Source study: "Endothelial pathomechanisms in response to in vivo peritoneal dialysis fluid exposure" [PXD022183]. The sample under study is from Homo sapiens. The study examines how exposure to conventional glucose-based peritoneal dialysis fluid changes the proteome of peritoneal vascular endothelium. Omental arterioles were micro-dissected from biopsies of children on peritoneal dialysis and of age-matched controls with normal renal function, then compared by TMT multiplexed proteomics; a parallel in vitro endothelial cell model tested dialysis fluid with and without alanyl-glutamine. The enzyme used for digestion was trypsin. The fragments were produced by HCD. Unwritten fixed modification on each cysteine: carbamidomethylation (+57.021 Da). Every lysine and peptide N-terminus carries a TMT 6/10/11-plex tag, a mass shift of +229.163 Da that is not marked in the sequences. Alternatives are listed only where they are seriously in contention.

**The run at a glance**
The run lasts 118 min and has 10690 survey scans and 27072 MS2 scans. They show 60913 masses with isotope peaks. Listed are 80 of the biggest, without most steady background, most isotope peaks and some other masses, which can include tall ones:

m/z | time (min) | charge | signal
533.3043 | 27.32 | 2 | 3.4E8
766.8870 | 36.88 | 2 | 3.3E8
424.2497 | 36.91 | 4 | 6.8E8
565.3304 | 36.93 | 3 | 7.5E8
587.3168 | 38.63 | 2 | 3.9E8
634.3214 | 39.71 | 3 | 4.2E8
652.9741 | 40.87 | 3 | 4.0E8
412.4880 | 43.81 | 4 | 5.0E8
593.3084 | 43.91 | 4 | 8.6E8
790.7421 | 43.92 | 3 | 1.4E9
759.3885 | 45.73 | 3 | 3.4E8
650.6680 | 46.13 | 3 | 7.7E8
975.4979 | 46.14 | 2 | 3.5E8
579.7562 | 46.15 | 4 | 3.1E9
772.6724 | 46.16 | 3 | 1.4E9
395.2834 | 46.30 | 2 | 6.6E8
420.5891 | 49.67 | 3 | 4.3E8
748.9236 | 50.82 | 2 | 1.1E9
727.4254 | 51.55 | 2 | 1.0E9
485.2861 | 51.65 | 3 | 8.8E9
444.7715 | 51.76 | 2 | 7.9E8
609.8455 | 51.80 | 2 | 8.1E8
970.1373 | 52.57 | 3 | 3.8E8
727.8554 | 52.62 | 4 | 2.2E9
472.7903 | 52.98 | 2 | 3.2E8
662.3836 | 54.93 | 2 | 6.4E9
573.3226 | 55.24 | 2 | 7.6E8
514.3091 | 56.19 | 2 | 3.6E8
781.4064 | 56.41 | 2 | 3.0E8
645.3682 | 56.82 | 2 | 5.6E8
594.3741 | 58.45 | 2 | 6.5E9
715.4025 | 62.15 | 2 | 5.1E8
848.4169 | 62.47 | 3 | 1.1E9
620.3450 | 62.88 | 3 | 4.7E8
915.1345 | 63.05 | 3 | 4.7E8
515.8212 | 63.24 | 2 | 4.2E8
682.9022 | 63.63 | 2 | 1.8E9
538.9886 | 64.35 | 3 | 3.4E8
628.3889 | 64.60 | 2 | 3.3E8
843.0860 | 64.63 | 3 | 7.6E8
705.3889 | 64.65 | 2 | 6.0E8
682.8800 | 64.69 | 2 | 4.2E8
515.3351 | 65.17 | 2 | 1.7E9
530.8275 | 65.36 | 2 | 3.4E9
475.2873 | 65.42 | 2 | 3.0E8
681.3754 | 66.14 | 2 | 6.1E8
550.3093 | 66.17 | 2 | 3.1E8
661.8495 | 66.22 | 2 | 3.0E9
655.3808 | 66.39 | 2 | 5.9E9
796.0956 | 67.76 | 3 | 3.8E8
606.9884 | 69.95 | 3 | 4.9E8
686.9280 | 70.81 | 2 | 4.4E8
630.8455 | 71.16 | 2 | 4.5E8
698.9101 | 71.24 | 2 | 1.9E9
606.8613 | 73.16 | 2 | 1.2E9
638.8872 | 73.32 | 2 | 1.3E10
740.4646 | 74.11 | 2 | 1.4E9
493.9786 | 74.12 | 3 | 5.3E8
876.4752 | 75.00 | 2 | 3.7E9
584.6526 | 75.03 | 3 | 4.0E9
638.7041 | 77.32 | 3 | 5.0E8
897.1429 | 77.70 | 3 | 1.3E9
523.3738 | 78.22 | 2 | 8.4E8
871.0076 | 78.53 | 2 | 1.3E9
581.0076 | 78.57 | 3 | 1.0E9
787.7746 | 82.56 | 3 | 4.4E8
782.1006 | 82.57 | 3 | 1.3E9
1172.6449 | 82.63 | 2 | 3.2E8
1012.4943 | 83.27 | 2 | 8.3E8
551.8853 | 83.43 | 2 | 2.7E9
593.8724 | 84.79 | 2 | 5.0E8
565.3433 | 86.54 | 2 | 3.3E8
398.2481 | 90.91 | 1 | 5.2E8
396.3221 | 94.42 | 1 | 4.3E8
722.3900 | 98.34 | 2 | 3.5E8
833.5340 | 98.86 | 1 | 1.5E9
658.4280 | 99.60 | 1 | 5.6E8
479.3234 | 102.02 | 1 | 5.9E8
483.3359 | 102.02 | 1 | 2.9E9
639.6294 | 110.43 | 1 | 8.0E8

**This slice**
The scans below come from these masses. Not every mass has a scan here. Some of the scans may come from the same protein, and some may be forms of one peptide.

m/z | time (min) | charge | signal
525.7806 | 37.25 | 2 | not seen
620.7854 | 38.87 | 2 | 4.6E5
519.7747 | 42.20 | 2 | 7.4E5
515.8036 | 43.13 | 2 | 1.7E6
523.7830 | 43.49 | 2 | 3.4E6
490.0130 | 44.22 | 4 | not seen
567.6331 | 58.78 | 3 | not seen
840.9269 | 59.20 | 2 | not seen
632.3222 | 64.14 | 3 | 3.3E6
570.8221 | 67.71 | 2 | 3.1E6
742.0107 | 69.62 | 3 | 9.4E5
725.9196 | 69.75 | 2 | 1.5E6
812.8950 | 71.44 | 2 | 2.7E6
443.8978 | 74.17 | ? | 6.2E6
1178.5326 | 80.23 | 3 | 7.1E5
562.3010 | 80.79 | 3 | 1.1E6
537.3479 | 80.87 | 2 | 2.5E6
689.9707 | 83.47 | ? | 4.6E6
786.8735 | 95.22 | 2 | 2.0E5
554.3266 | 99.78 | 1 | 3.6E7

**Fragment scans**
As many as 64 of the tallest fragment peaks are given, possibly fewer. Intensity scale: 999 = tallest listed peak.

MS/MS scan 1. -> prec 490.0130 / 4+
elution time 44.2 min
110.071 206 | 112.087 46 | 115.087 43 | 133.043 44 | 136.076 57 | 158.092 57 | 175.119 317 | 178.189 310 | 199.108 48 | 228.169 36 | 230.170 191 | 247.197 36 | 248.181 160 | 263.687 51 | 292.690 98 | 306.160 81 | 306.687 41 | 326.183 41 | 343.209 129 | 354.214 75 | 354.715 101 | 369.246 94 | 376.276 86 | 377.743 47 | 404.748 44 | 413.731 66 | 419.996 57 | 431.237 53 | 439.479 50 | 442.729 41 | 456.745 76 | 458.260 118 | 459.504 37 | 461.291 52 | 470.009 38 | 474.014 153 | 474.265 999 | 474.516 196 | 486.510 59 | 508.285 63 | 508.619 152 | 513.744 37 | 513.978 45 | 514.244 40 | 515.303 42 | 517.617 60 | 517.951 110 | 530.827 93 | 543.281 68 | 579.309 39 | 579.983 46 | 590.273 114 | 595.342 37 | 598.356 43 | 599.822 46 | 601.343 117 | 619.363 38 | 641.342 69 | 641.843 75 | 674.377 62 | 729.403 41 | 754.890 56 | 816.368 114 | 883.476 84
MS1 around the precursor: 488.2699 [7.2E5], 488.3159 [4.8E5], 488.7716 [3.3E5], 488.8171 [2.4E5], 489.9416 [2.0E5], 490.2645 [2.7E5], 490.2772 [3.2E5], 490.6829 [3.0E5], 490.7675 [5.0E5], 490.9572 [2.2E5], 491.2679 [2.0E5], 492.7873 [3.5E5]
Peaks accounted for:
* 175.119 = y1 +R
* 343.209 = y3 +PA
* 590.273 = y5 +SC
* 816.368 = y7 +PE
* 543.281 = y9++ +LR
* 599.822 = y10++ +L
* 306.687 = b3++ +RPE
* 158.092 = y1-NH3
* 326.183 = y3-NH3
* 595.342 = b3-NH3
* 474.014 = precursor-CH4SO++++
* 112.087 = immonium R-NH3
* 133.043 = immonium C(cam)
* 230.170 = whole tag
Interpretation: RPEM(+15.99)LLRPESCPAR
Conf.: firm, 99%
Also possible: none in contention
Source protein: Agrin (AGRN, O00468)

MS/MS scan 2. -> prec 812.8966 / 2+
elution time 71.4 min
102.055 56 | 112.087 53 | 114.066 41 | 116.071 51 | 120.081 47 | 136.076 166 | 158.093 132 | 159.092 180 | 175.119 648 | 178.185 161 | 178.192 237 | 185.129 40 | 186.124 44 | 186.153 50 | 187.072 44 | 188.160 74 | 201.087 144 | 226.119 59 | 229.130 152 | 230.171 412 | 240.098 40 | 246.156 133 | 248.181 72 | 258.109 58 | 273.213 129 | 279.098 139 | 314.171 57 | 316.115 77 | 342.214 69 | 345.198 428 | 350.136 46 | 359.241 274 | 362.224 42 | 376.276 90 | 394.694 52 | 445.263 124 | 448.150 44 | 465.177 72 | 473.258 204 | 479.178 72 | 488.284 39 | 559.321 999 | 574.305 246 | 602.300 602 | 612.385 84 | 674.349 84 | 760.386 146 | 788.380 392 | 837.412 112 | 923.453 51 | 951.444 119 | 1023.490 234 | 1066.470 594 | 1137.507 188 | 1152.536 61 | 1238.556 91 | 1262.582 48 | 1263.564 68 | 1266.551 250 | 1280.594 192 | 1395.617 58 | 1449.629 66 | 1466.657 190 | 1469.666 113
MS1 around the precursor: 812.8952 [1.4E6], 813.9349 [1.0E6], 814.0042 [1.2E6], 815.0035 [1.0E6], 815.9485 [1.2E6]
Peaks accounted for:
* 175.119 = y1 +R
* 246.156 = y2 +A
* 359.241 = y3 +I
* 488.284 = y4 +E
* 559.321 = y5 +A
* 674.349 = y6 +D
* 837.412 = y7 +Y
* 1023.490 = y8 +W
* 1152.536 = y9 +E
* 1280.594 = y10 +Q
* 345.198 = b1 +D
* 473.258 = b2 +Q
* 602.300 = b3 +E
* 788.380 = b4 +W
* 951.444 = b5 +Y
* 1066.470 = b6 +D
* 1137.507 = b7 +A
* 1266.551 = b8 +E
* 158.093 = y1-NH3
* 229.130 = y2-NH3
* 342.214 = y3-NH3
* 1262.582 = y10-H2O
* 1263.564 = y10-NH3
* 445.263 = a2
* 574.305 = a3
* 760.386 = a4
* 923.453 = a5
* 1238.556 = a8
* 185.129 = internal IA
* 187.072 = internal DA
* 201.087 = internal AE
* 240.098 = internal QE-H2O
* 258.109 = internal QE
* 279.098 = internal YD
* 314.171 = internal AEI
* 316.115 = internal DAE
* 350.136 = internal YDA
* 465.177 = internal WYD
* 479.178 = internal YDAE
* 102.055 = immonium E
* 112.087 = immonium R-NH3
* 136.076 = immonium Y
* 159.092 = immonium W
* 230.171 = whole tag
Interpretation: DQEWYDAEIAR
Conf.: firm, 99%
Also possible: none in contention
Source protein: Coiled-coil domain-containing protein 50 (CCDC50, Q8IVM0)

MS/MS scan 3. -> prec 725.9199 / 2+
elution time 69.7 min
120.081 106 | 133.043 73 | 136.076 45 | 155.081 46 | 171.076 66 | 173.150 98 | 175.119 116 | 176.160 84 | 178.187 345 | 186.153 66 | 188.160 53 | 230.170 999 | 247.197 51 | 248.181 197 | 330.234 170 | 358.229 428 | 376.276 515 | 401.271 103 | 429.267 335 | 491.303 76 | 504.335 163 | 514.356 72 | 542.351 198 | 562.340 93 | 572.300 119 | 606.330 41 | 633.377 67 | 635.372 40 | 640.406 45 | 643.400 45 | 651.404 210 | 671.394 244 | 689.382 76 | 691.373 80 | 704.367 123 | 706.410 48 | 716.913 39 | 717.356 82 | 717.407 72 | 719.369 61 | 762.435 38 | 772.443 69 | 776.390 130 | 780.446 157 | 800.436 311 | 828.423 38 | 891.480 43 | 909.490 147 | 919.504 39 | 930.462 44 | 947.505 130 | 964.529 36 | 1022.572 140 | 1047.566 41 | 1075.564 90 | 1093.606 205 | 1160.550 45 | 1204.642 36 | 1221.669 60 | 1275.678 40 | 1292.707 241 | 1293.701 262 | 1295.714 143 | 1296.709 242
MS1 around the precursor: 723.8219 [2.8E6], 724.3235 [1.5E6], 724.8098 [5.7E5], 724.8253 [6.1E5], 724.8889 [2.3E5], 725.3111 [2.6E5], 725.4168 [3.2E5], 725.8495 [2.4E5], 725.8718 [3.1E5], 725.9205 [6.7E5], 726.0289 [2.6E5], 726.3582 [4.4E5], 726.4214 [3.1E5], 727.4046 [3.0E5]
Peaks accounted for:
* 376.276 = y1 +K
* 504.335 = y2 +Q
* 651.404 = y3 +F
* 780.446 = y4 +E
* 909.490 = y5 +E
* 1022.572 = y6 +L
* 1093.606 = y7 +A
* 358.229 = b1 +Q
* 429.267 = b2 +A
* 542.351 = b3 +L
* 671.394 = b4 +E
* 800.436 = b5 +E
* 947.505 = b6 +F
* 1075.564 = b7 +Q
* 762.435 = y4-H2O
* 891.480 = y5-H2O
* 330.234 = a1
* 401.271 = a2
* 514.356 = a3
* 643.400 = a4
* 772.443 = a5
* 919.504 = a6
* 1047.566 = a7
* 716.913 = precursor-H2O++
* 717.407 = precursor-NH3++
* 120.081 = immonium F
* 230.170 = whole tag
Interpretation: QALEEFQK
Conf.: firm, 99%
Also possible: none in contention
Source protein: Complement component C8 beta chain (C8B, P07358)

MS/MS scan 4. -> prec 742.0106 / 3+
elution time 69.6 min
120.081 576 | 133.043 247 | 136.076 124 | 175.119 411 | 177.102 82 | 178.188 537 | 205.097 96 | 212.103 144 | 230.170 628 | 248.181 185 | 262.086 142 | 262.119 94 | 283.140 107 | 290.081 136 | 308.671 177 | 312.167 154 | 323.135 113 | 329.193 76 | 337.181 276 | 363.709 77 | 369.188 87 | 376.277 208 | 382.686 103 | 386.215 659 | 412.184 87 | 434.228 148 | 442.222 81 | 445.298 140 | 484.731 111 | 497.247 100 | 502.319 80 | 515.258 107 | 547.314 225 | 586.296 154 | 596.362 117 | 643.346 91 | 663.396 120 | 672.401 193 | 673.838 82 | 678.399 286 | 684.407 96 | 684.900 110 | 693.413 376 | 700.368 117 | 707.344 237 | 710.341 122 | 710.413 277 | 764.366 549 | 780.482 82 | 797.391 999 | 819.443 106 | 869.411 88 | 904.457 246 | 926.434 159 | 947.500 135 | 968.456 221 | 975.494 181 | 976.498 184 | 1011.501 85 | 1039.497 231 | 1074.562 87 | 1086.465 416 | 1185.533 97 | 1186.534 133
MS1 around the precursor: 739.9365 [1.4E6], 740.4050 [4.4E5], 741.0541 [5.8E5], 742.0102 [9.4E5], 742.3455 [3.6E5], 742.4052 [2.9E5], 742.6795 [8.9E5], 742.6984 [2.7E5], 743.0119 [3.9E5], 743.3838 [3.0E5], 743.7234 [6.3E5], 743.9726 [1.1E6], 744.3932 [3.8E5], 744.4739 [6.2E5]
Peaks accounted for:
* 175.119 = y1 +R
* 329.193 = y3 +PG
* 386.215 = y4 +G
* 515.258 = y5 +E
* 586.296 = y6 +A
* 797.391 = y8 +PN
* 926.434 = y9 +E
* 1086.465 = y10 +C
* 1185.533 = y11 +V
* 434.228 = b2 +GM(+15.99)
* 547.314 = b3 +L
* 707.344 = b4 +C
* 764.366 = b5 +G
* 968.456 = b7 +FG
* 1039.497 = b8 +A
* 312.167 = y3-NH3
* 369.188 = y4-NH3
* 497.247 = y5-H2O
* 643.346 = b4-CH4SO
* 700.368 = b5-CH4SO
* 904.457 = b7-CH4SO
* 975.494 = b8-CH4SO
* 1074.562 = b9-CH4SO
* 1011.501 = a8
* 177.102 = internal GF-CO
* 205.097 = internal GF
* 212.103 = internal PN
* 262.086 = internal CE-CO
* 262.119 = internal GFG
* 283.140 = internal PNA
* 290.081 = internal CE
* 412.184 = internal EPNA
* 120.081 = immonium F
* 133.043 = immonium C(cam)
* 230.170 = whole tag
* 976.498 = b8-CH4SO isotope
* 1186.534 = y11 isotope
Interpretation: GM(+15.99)LCGFGAVCEPNAEGPGR
Conf.: firm, 99%
Also possible: none in contention
Source protein: Agrin (AGRN, O00468)

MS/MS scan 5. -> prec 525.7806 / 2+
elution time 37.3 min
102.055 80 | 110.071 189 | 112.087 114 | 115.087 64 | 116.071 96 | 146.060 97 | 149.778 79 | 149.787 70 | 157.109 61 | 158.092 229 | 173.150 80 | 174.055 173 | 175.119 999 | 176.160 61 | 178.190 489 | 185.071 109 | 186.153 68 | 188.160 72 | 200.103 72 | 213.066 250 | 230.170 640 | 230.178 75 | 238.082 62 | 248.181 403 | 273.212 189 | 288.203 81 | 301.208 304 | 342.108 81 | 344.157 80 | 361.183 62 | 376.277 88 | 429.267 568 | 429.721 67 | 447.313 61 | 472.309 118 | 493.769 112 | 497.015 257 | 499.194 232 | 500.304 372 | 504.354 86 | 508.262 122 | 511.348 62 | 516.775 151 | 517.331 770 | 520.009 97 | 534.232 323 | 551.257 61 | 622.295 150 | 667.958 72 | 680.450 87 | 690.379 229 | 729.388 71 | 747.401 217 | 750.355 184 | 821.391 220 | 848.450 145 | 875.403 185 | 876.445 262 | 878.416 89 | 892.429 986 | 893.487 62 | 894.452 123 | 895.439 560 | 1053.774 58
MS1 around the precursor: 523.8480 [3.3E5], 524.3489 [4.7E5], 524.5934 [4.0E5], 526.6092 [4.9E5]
Peaks accounted for:
* 175.119 = y1 +R
* 361.183 = y3 +GE
* 551.257 = y4 +W(+3.99)
* 622.295 = y5 +A
* 750.355 = y6 +Q
* 301.208 = b1 +A
* 429.267 = b2 +Q
* 500.304 = b3 +A
* 690.379 = b4 +W(+3.99)
* 747.401 = b5 +G
* 876.445 = b6 +E
* 157.109 = y1-H2O
* 158.092 = y1-NH3
* 344.157 = y3-NH3
* 534.232 = y4-NH3
* 729.388 = b5-H2O
* 273.212 = a1
* 472.309 = a3
* 848.450 = a6
* 516.775 = precursor-H2O++
* 102.055 = immonium E
* 112.087 = immonium R-NH3
* 230.170 = whole tag
Interpretation: AQAW(+3.99)GER
Conf.: good, 90%
Also possible: none in contention
Source protein: Apolipoprotein E (APOE, P02649)

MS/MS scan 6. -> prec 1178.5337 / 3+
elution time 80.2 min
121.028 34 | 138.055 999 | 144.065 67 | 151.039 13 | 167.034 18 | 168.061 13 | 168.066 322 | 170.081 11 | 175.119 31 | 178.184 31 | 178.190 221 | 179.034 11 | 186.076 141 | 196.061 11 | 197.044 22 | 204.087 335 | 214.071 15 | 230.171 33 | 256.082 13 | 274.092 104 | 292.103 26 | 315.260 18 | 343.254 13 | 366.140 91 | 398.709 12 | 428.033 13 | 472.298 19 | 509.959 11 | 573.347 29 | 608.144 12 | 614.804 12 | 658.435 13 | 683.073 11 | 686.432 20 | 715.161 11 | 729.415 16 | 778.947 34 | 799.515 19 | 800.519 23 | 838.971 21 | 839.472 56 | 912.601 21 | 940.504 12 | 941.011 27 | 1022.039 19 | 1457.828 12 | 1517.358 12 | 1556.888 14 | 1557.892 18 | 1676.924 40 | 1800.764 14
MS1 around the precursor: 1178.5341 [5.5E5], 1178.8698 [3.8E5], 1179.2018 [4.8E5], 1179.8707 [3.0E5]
Peaks accounted for:
* 175.119 = y1 +R
* 343.254 = b1 +I
* 472.298 = b2 +E
* 573.347 = b3 +T
* 686.432 = b4 +I
* 799.515 = b5 +L
* 912.601 = b6 +L
* 315.260 = a1
* 658.435 = a4
* 138.055 = oxonium HexNAc fragment
* 144.065 = oxonium HexNAc fragment
* 168.066 = oxonium HexNAc-2H2O
* 186.076 = oxonium HexNAc-H2O
* 204.087 = oxonium HexNAc
* 274.092 = oxonium NeuAc-H2O
* 292.103 = oxonium NeuAc
* 366.140 = oxonium HexHexNAc
* 838.971 = Y1++
* 940.504 = Y2++
* 1676.924 = Y1
* 230.171 = whole tag
* 941.011 = Y2++ isotope
Interpretation: IETILLNGTDR carrying about 2060 Da of N-glycan of unsettled composition
Conf.: good, 90%
Also possible: none in contention
Source protein: Prolow-density lipoprotein receptor-related protein 1 (LRP1, Q07954)

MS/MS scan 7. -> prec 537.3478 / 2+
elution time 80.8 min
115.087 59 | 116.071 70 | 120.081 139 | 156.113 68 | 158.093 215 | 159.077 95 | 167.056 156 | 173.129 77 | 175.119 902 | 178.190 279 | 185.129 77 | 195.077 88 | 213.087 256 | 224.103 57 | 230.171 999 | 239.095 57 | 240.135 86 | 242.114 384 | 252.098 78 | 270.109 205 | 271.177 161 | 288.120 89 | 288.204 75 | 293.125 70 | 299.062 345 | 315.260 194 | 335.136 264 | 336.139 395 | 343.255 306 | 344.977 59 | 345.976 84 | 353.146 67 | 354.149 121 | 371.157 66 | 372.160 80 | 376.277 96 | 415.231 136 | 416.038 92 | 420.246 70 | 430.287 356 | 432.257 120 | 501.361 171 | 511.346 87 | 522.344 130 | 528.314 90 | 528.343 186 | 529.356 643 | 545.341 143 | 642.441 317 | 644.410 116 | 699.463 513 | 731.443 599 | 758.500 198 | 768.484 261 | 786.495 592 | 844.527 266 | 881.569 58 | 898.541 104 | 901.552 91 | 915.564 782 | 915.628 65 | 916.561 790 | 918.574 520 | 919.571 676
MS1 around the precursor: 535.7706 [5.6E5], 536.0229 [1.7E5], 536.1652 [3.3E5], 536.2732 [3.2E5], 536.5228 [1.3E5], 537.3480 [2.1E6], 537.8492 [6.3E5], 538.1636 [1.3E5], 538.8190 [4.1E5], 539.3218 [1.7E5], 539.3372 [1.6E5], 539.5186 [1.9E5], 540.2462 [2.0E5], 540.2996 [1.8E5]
Peaks accounted for:
* 175.119 = y1 +R
* 288.204 = y2 +I
* 432.257 = y4 +GS
* 545.341 = y5 +I
* 644.410 = y6 +V
* 731.443 = y7 +S
* 343.255 = b1 +L
* 430.287 = b2 +S
* 529.356 = b3 +V
* 642.441 = b4 +I
* 699.463 = b5 +G
* 786.495 = b6 +S
* 158.093 = y1-NH3
* 271.177 = y2-NH3
* 415.231 = y4-NH3
* 528.314 = y5-NH3
* 511.346 = b3-H2O
* 768.484 = b6-H2O
* 881.569 = b7-H2O
* 315.260 = a1
* 501.361 = a3
* 758.500 = a6
* 528.343 = precursor-H2O++
* 230.171 = whole tag
Interpretation: LSVIGSIR
Conf.: firm, 99%
Also possible: none in contention
Source protein: Prolow-density lipoprotein receptor-related protein 1 (LRP1, Q07954)

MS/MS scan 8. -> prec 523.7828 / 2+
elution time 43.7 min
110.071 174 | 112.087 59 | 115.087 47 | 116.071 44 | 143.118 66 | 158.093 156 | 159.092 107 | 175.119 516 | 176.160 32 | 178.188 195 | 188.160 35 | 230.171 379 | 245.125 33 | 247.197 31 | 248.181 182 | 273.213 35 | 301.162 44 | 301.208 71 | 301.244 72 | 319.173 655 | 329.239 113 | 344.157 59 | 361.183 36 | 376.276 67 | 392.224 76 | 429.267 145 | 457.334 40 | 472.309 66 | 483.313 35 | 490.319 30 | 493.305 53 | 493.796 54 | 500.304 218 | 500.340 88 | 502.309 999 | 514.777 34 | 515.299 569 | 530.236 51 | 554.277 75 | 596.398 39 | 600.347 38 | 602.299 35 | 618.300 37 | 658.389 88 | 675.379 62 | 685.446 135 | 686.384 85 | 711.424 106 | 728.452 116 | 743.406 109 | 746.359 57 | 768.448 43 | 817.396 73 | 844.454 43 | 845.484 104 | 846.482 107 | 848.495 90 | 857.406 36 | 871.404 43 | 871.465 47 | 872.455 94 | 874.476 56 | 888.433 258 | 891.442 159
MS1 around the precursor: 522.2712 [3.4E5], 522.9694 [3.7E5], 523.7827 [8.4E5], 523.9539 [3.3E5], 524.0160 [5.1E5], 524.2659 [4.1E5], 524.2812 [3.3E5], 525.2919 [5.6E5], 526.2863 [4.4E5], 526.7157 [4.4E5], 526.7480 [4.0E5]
Compared with scan 5, this peptide measures about 4.00 Da lighter. Recurring here: that scan's b1, b2, b3, y1 and y3. Moved by the same mass: that scan's b4 to 686.384, b5 to 743.406, b6 to 872.455, y5 to 618.300, y6 to 746.359.
Peaks accounted for:
* 175.119 = y1 +R
* 361.183 = y3 +GE
* 618.300 = y5 +AW
* 746.359 = y6 +Q
* 301.208 = b1 +A
* 429.267 = b2 +Q
* 500.304 = b3 +A
* 686.384 = b4 +W
* 743.406 = b5 +G
* 872.455 = b6 +E
* 158.093 = y1-NH3
* 344.157 = y3-NH3
* 530.236 = y4-NH3
* 273.213 = a1
* 472.309 = a3
* 658.389 = a4
* 844.454 = a6
* 514.777 = precursor-H2O++
* 112.087 = immonium R-NH3
* 159.092 = immonium W
* 230.171 = whole tag
Interpretation: AQAWGER
Conf.: firm, 99%
Also possible: none in contention
Source protein: Apolipoprotein E (APOE, P02649)

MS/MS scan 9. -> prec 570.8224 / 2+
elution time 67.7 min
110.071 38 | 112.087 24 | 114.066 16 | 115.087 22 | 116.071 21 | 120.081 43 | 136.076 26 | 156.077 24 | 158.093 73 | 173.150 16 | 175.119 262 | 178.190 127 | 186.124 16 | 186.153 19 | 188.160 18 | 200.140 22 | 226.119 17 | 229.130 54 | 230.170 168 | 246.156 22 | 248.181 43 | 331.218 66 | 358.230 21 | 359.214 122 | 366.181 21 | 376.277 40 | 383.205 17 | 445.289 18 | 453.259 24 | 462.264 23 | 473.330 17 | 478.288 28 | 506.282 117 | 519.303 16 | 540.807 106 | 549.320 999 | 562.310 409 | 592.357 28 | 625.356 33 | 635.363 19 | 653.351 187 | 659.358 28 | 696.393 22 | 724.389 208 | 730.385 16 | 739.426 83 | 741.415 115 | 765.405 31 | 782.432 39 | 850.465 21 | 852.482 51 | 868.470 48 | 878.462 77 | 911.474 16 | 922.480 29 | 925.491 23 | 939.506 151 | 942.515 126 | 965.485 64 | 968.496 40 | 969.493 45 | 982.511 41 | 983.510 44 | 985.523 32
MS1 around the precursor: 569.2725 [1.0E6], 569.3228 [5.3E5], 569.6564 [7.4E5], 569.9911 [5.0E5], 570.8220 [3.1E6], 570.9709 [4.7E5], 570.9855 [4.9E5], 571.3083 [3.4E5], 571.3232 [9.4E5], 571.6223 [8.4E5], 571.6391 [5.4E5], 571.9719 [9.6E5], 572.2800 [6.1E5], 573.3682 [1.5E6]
Peaks accounted for: none
Interpretation: unknown

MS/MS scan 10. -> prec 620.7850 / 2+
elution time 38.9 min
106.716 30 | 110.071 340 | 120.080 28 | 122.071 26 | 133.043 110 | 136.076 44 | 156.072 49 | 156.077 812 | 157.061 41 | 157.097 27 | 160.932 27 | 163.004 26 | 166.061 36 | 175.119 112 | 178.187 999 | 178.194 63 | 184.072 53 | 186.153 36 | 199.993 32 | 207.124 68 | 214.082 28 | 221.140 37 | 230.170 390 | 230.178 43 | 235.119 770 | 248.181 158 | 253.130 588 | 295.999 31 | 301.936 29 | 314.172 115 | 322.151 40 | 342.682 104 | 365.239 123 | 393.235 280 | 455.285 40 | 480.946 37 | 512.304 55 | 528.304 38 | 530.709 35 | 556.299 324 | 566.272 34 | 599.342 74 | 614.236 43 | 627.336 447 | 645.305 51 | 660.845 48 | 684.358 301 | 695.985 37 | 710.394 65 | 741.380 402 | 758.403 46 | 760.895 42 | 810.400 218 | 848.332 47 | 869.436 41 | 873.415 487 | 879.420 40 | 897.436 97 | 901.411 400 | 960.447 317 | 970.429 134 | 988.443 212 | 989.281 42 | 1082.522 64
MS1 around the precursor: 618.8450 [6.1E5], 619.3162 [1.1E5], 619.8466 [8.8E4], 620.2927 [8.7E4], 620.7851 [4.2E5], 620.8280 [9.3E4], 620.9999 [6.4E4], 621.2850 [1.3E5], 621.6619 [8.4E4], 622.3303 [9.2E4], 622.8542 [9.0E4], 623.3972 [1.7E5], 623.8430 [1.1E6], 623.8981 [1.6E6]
Peaks accounted for:
* 156.077 = y1 +H
* 253.130 = y2 +P
* 614.236 = y6
* 848.332 = y8 +YA
* 393.235 = b1 +Y
* 556.299 = b2 +Y
* 627.336 = b3 +A
* 684.358 = b4 +G
* 741.380 = b5 +G
* 901.411 = b6 +C
* 988.443 = b7 +S
* 235.119 = y2-H2O
* 322.151 = y3-H2O
* 970.429 = b7-H2O
* 365.239 = a1
* 528.304 = a2
* 599.342 = a3
* 873.415 = a6
* 960.447 = a7
* 110.071 = immonium H
* 133.043 = immonium C(cam)
* 136.076 = immonium Y
* 230.170 = whole tag
Interpretation: YYAGGCSPH
Conf.: firm, 99%
Also possible: none in contention
Source protein: Complement component C8 beta chain (C8B, P07358)

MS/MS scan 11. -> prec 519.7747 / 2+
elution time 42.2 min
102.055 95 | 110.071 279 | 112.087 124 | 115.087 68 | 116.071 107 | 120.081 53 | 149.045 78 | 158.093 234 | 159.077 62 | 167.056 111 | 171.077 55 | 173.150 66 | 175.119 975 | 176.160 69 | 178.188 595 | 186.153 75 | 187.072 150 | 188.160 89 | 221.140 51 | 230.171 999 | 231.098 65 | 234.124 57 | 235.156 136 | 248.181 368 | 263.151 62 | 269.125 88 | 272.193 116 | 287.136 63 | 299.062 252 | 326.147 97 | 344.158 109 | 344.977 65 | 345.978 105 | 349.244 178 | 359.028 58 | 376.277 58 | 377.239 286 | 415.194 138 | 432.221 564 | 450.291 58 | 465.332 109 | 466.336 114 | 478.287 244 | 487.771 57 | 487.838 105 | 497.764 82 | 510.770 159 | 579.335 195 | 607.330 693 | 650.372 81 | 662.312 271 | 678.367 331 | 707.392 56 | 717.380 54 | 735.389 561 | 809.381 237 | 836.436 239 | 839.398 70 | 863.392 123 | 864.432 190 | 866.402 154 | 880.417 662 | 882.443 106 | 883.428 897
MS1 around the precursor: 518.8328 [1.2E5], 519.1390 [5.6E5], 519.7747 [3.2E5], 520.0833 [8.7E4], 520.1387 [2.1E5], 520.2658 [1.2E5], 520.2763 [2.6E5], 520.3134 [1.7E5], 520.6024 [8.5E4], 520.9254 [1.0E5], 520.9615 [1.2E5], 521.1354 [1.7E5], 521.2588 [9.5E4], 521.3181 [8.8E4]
Peaks accounted for:
* 175.119 = y1 +R
* 432.221 = y4 +AGE
* 662.312 = y6 +TE
* 377.239 = b1 +F
* 478.287 = b2 +T
* 607.330 = b3 +E
* 678.367 = b4 +A
* 735.389 = b5 +G
* 864.432 = b6 +E
* 158.093 = y1-NH3
* 287.136 = y2-NH3
* 344.158 = y3-NH3
* 415.194 = y4-NH3
* 717.380 = b5-H2O
* 349.244 = a1
* 450.291 = a2
* 579.335 = a3
* 650.372 = a4
* 707.392 = a5
* 836.436 = a6
* 510.770 = precursor-H2O++
* 159.077 = internal GE-CO
* 187.072 = internal GE
* 231.098 = internal TE
* 102.055 = immonium E
* 112.087 = immonium R-NH3
* 120.081 = immonium F
* 230.171 = whole tag
Interpretation: FTEAGER
Conf.: firm, 98%
Also possible: none in contention
Source protein: Large ribosomal subunit protein uL24m (MRPL24, Q96A35)

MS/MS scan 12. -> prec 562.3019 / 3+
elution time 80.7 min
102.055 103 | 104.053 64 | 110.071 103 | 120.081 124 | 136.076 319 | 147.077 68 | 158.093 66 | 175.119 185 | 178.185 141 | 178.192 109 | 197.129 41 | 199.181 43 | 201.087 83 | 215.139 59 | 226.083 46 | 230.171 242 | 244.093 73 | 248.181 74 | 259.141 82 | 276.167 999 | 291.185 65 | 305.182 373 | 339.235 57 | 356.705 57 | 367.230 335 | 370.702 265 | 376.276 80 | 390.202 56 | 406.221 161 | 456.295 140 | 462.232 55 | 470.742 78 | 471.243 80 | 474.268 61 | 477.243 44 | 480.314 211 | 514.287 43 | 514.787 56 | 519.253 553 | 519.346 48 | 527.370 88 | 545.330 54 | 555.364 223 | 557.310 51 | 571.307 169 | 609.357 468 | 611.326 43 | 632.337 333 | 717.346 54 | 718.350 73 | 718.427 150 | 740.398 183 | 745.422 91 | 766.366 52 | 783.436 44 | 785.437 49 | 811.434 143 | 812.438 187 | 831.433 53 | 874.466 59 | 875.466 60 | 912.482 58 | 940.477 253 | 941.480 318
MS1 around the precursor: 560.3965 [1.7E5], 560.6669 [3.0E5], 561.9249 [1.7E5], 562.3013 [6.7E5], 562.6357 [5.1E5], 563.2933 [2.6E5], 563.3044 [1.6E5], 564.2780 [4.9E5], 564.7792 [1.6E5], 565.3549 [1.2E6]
Peaks accounted for:
* 175.119 = y1 +R
* 276.167 = y2 +T
* 462.232 = y4 +AD
* 519.253 = y5 +G
* 632.337 = y6 +L
* 745.422 = y7 +I
* 874.466 = y8 +E
* 367.230 = b1 +H
* 480.314 = b2 +L
* 609.357 = b3 +E
* 305.182 = b3++
* 740.398 = b4 +M
* 370.702 = b4++
* 811.434 = b5 +A
* 406.221 = b5++
* 940.477 = b6 +E
* 470.742 = b6++
* 158.093 = y1-NH3
* 259.141 = y2-NH3
* 339.235 = a1
* 783.436 = a5
* 912.482 = a6
* 201.087 = internal AE
* 244.093 = internal GAD
* 102.055 = immonium E
* 104.053 = immonium M
* 110.071 = immonium H
* 230.171 = whole tag
* 471.243 = b6++ isotope
* 875.466 = y8 isotope
Interpretation: HLEMAEILGADTR
Conf.: firm, 99%
Also possible: none in contention
Source protein: Hydroxyacid-oxoacid transhydrogenase, mitochondrial (ADHFE1, Q8IWW8)

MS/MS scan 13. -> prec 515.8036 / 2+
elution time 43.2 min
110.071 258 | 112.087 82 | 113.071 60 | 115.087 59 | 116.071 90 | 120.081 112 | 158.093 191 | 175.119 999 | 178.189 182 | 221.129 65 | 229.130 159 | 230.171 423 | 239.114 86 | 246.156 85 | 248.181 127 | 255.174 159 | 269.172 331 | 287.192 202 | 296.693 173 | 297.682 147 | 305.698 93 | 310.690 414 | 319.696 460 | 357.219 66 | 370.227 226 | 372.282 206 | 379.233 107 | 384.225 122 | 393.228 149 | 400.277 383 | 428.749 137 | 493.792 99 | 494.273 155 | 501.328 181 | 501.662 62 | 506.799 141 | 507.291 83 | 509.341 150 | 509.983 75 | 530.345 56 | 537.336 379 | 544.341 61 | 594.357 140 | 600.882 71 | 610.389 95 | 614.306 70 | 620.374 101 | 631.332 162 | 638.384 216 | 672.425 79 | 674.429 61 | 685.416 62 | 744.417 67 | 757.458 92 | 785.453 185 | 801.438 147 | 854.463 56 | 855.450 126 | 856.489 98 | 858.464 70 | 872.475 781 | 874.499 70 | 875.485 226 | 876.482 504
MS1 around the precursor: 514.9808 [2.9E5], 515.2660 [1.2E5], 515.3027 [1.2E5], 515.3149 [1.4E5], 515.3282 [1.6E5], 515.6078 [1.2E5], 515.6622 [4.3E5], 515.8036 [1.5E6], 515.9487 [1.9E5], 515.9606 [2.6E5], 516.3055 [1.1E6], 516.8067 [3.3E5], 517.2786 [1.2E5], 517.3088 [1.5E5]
Peaks accounted for:
* 175.119 = y1 +R
* 246.156 = y2 +A
* 393.228 = y3 +F
* 494.273 = y4 +T
* 631.332 = y5 +H
* 744.417 = y6 +L
* 287.192 = b1 +G
* 400.277 = b2 +L
* 537.336 = b3 +H
* 638.384 = b4 +T
* 319.696 = b4++
* 785.453 = b5 +F
* 856.489 = b6 +A
* 428.749 = b6++
* 158.093 = y1-NH3
* 229.130 = y2-NH3
* 614.306 = y5-NH3
* 620.374 = b4-H2O
* 310.690 = b4-H2O++
* 384.225 = b5-H2O++
* 372.282 = a2
* 509.341 = a3
* 610.389 = a4
* 757.458 = a5
* 506.799 = precursor-H2O++
* 507.291 = precursor-NH3++
* 239.114 = internal HT
* 110.071 = immonium H
* 112.087 = immonium R-NH3
* 120.081 = immonium F
* 230.171 = whole tag
Interpretation: GLHTFAR
Conf.: firm, 99%
Also possible: none in contention
Source protein: Agrin (AGRN, O00468)

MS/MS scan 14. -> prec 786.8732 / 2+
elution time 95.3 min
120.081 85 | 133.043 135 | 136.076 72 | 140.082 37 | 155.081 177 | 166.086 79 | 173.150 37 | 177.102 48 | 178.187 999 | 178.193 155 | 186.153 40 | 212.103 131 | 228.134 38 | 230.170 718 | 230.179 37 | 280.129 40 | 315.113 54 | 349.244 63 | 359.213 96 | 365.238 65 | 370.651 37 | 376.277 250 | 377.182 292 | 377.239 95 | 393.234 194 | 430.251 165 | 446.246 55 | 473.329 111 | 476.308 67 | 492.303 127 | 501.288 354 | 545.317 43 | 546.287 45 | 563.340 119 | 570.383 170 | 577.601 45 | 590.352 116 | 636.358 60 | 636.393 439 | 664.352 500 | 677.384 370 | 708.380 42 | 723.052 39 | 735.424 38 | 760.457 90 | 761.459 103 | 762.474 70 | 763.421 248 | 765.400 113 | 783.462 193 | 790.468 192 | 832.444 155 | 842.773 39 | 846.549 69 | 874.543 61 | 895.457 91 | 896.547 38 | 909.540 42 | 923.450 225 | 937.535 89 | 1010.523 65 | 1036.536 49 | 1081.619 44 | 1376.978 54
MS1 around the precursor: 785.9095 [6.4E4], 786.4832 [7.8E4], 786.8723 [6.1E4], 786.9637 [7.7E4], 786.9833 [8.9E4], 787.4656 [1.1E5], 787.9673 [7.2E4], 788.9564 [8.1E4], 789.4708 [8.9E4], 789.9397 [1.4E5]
Peaks accounted for:
* 166.086 = y1 +F
* 280.129 = y3 +GG
* 377.182 = y4 +P
* 359.213 = b1 +E
* 430.251 = b2 +A
* 501.288 = b3 +A
* 664.352 = b4 +Y
* 763.421 = b5 +V
* 923.450 = b6 +C
* 1036.536 = b7 +L
* 636.358 = a4
* 735.424 = a5
* 895.457 = a6
* 212.103 = internal PGG
* 315.113 = internal CPG
* 120.081 = immonium F
* 133.043 = immonium C(cam)
* 136.076 = immonium Y
* 230.170 = whole tag
Interpretation: EAAYVCLCPGGF
Conf.: firm, 99%
Also possible: none in contention
Source protein: Agrin (AGRN, O00468)

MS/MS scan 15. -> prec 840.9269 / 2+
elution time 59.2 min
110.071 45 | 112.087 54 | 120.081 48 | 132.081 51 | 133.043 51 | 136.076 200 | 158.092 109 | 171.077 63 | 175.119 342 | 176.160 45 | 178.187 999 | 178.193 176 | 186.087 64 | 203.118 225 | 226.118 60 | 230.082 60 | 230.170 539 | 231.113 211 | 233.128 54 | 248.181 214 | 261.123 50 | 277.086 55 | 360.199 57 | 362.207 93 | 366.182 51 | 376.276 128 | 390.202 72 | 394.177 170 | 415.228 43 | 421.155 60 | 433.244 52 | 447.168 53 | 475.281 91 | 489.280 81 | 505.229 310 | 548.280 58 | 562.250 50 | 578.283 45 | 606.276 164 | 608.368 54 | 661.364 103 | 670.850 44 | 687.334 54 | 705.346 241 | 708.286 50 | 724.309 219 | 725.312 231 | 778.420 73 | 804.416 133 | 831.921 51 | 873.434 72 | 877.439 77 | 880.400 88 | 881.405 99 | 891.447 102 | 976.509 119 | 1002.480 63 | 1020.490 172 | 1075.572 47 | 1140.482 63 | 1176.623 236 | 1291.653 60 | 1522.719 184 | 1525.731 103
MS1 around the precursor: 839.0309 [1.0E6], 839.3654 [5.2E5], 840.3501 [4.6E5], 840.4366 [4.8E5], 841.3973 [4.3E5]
Peaks accounted for:
* 175.119 = y1 +R
* 360.199 = y3 +GQ
* 548.280 = y5 +ST
* 661.364 = y6 +I
* 877.439 = y8 +SE
* 976.509 = y9 +V
* 1075.572 = y10 +V
* 1176.623 = y11 +T
* 1291.653 = y12 +D
* 390.202 = b1 +C
* 505.229 = b2 +D
* 606.276 = b3 +T
* 705.346 = b4 +V
* 804.416 = b5 +V
* 891.447 = b6 +S
* 1020.490 = b7 +E
* 158.092 = y1-NH3
* 687.334 = b4-H2O
* 873.434 = b6-H2O
* 1002.480 = b7-H2O
* 362.207 = a1
* 578.283 = a3
* 831.921 = precursor-H2O++
* 112.087 = immonium R-NH3
* 133.043 = immonium C(cam)
* 230.170 = whole tag
Interpretation: CDTVVSEISTGQR
Conf.: firm, 99%
Also possible: none in contention
Source protein: Probable arginine--tRNA ligase, mitochondrial (RARS2, Q5T160)

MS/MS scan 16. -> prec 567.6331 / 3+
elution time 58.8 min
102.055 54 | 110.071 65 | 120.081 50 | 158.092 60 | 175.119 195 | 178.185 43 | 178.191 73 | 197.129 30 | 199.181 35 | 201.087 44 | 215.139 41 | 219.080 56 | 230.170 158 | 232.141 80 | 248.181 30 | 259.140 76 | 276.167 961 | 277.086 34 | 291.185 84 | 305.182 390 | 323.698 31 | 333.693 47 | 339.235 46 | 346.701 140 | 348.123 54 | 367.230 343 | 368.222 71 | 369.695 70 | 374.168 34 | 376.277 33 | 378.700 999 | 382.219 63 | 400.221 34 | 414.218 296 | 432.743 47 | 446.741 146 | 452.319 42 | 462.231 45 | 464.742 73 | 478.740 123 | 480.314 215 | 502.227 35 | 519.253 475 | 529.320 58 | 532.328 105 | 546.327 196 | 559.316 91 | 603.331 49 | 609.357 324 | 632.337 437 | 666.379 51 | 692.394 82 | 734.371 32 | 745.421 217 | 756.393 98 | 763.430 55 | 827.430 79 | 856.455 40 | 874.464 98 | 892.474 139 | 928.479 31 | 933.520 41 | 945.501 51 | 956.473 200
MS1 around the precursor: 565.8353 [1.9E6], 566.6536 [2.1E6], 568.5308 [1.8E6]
Against scan 12, the neutral mass is about 15.99 Da heavier. Recurring here: that scan's b3++, y1, y2, y4, y5, y6, y7 and y8. Moved by the same mass, divided by the ion's charge: that scan's b4 to 756.393, b4++ to 378.700, b5 to 827.430, b5++ to 414.218, b6 to 956.473.
Peaks accounted for:
* 175.119 = y1 +R
* 276.167 = y2 +T
* 462.231 = y4 +AD
* 519.253 = y5 +G
* 632.337 = y6 +L
* 745.421 = y7 +I
* 874.464 = y8 +E
* 945.501 = y9 +A
* 367.230 = b1 +H
* 480.314 = b2 +L
* 609.357 = b3 +E
* 305.182 = b3++
* 756.393 = b4 +M(+15.99)
* 378.700 = b4++
* 827.430 = b5 +A
* 414.218 = b5++
* 956.473 = b6 +E
* 478.740 = b6++
* 158.092 = y1-NH3
* 259.140 = y2-NH3
* 374.168 = y3-NH3
* 502.227 = y5-NH3
* 856.455 = y8-H2O
* 928.479 = y9-NH3
* 464.742 = y9-NH3++
* 692.394 = b4-CH4SO
* 369.695 = b4-H2O++
* 763.430 = b5-CH4SO
* 892.474 = b6-CH4SO
* 339.235 = a1
* 452.319 = a2
* 201.087 = internal AE
* 219.080 = internal M(+15.99)A
* 277.086 = internal EM(+15.99)
* 348.123 = internal EM(+15.99)A
* 102.055 = immonium E
* 110.071 = immonium H
* 230.170 = whole tag
Interpretation: HLEM(+15.99)AEILGADTR
Conf.: firm, 99%
Also possible: none in contention
Source protein: Hydroxyacid-oxoacid transhydrogenase, mitochondrial (ADHFE1, Q8IWW8)

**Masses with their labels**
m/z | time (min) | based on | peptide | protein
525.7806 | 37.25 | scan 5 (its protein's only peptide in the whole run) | AQAW(+3.99)GER | APOE (rests on one peptide)
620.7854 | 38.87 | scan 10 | YYAGGCSPH | C8B
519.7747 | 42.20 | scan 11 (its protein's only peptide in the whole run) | FTEAGER | MRPL24 (rests on one peptide)
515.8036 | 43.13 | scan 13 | GLHTFAR | AGRN
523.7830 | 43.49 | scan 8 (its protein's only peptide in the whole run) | AQAWGER | APOE (rests on one peptide)
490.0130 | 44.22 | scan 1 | RPEM(+15.99)LLRPESCPAR | AGRN
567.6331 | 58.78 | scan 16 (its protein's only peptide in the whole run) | HLEM(+15.99)AEILGADTR | ADHFE1 (rests on one peptide)
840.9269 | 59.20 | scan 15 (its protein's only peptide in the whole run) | CDTVVSEISTGQR | RARS2 (rests on one peptide)
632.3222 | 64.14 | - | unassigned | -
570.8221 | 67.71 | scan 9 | unassigned | -
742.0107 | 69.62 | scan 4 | GM(+15.99)LCGFGAVCEPNAEGPGR | AGRN
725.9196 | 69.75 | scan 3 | QALEEFQK | C8B
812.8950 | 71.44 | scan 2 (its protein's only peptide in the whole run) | DQEWYDAEIAR | CCDC50 (rests on one peptide)
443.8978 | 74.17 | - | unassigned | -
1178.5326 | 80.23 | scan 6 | IETILLNGTDR, glycosylated (about 2060 Da of glycan, composition uncertain) | LRP1
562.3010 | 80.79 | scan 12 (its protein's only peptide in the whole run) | HLEMAEILGADTR | ADHFE1 (rests on one peptide)
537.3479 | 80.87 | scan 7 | LSVIGSIR | LRP1
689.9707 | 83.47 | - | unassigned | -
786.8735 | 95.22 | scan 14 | EAAYVCLCPGGF | AGRN
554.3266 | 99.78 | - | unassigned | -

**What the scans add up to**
- Scans 1, 4, 13 and 14: 4 peptides of Agrin (AGRN, O00468). These scans cover residues 174-192, 339-352, 1650-1656 and 1840-1851 of its 2068 residues.
- Scans 3 and 10: 2 peptides of Complement component C8 beta chain (C8B, P07358). These scans cover residues 195-203 and 491-498 of its 591 residues.
- Scans 6 and 7: 2 peptides of Prolow-density lipoprotein receptor-related protein 1 (LRP1, Q07954). These scans cover residues 723-733 and 4066-4073 of its 4544 residues.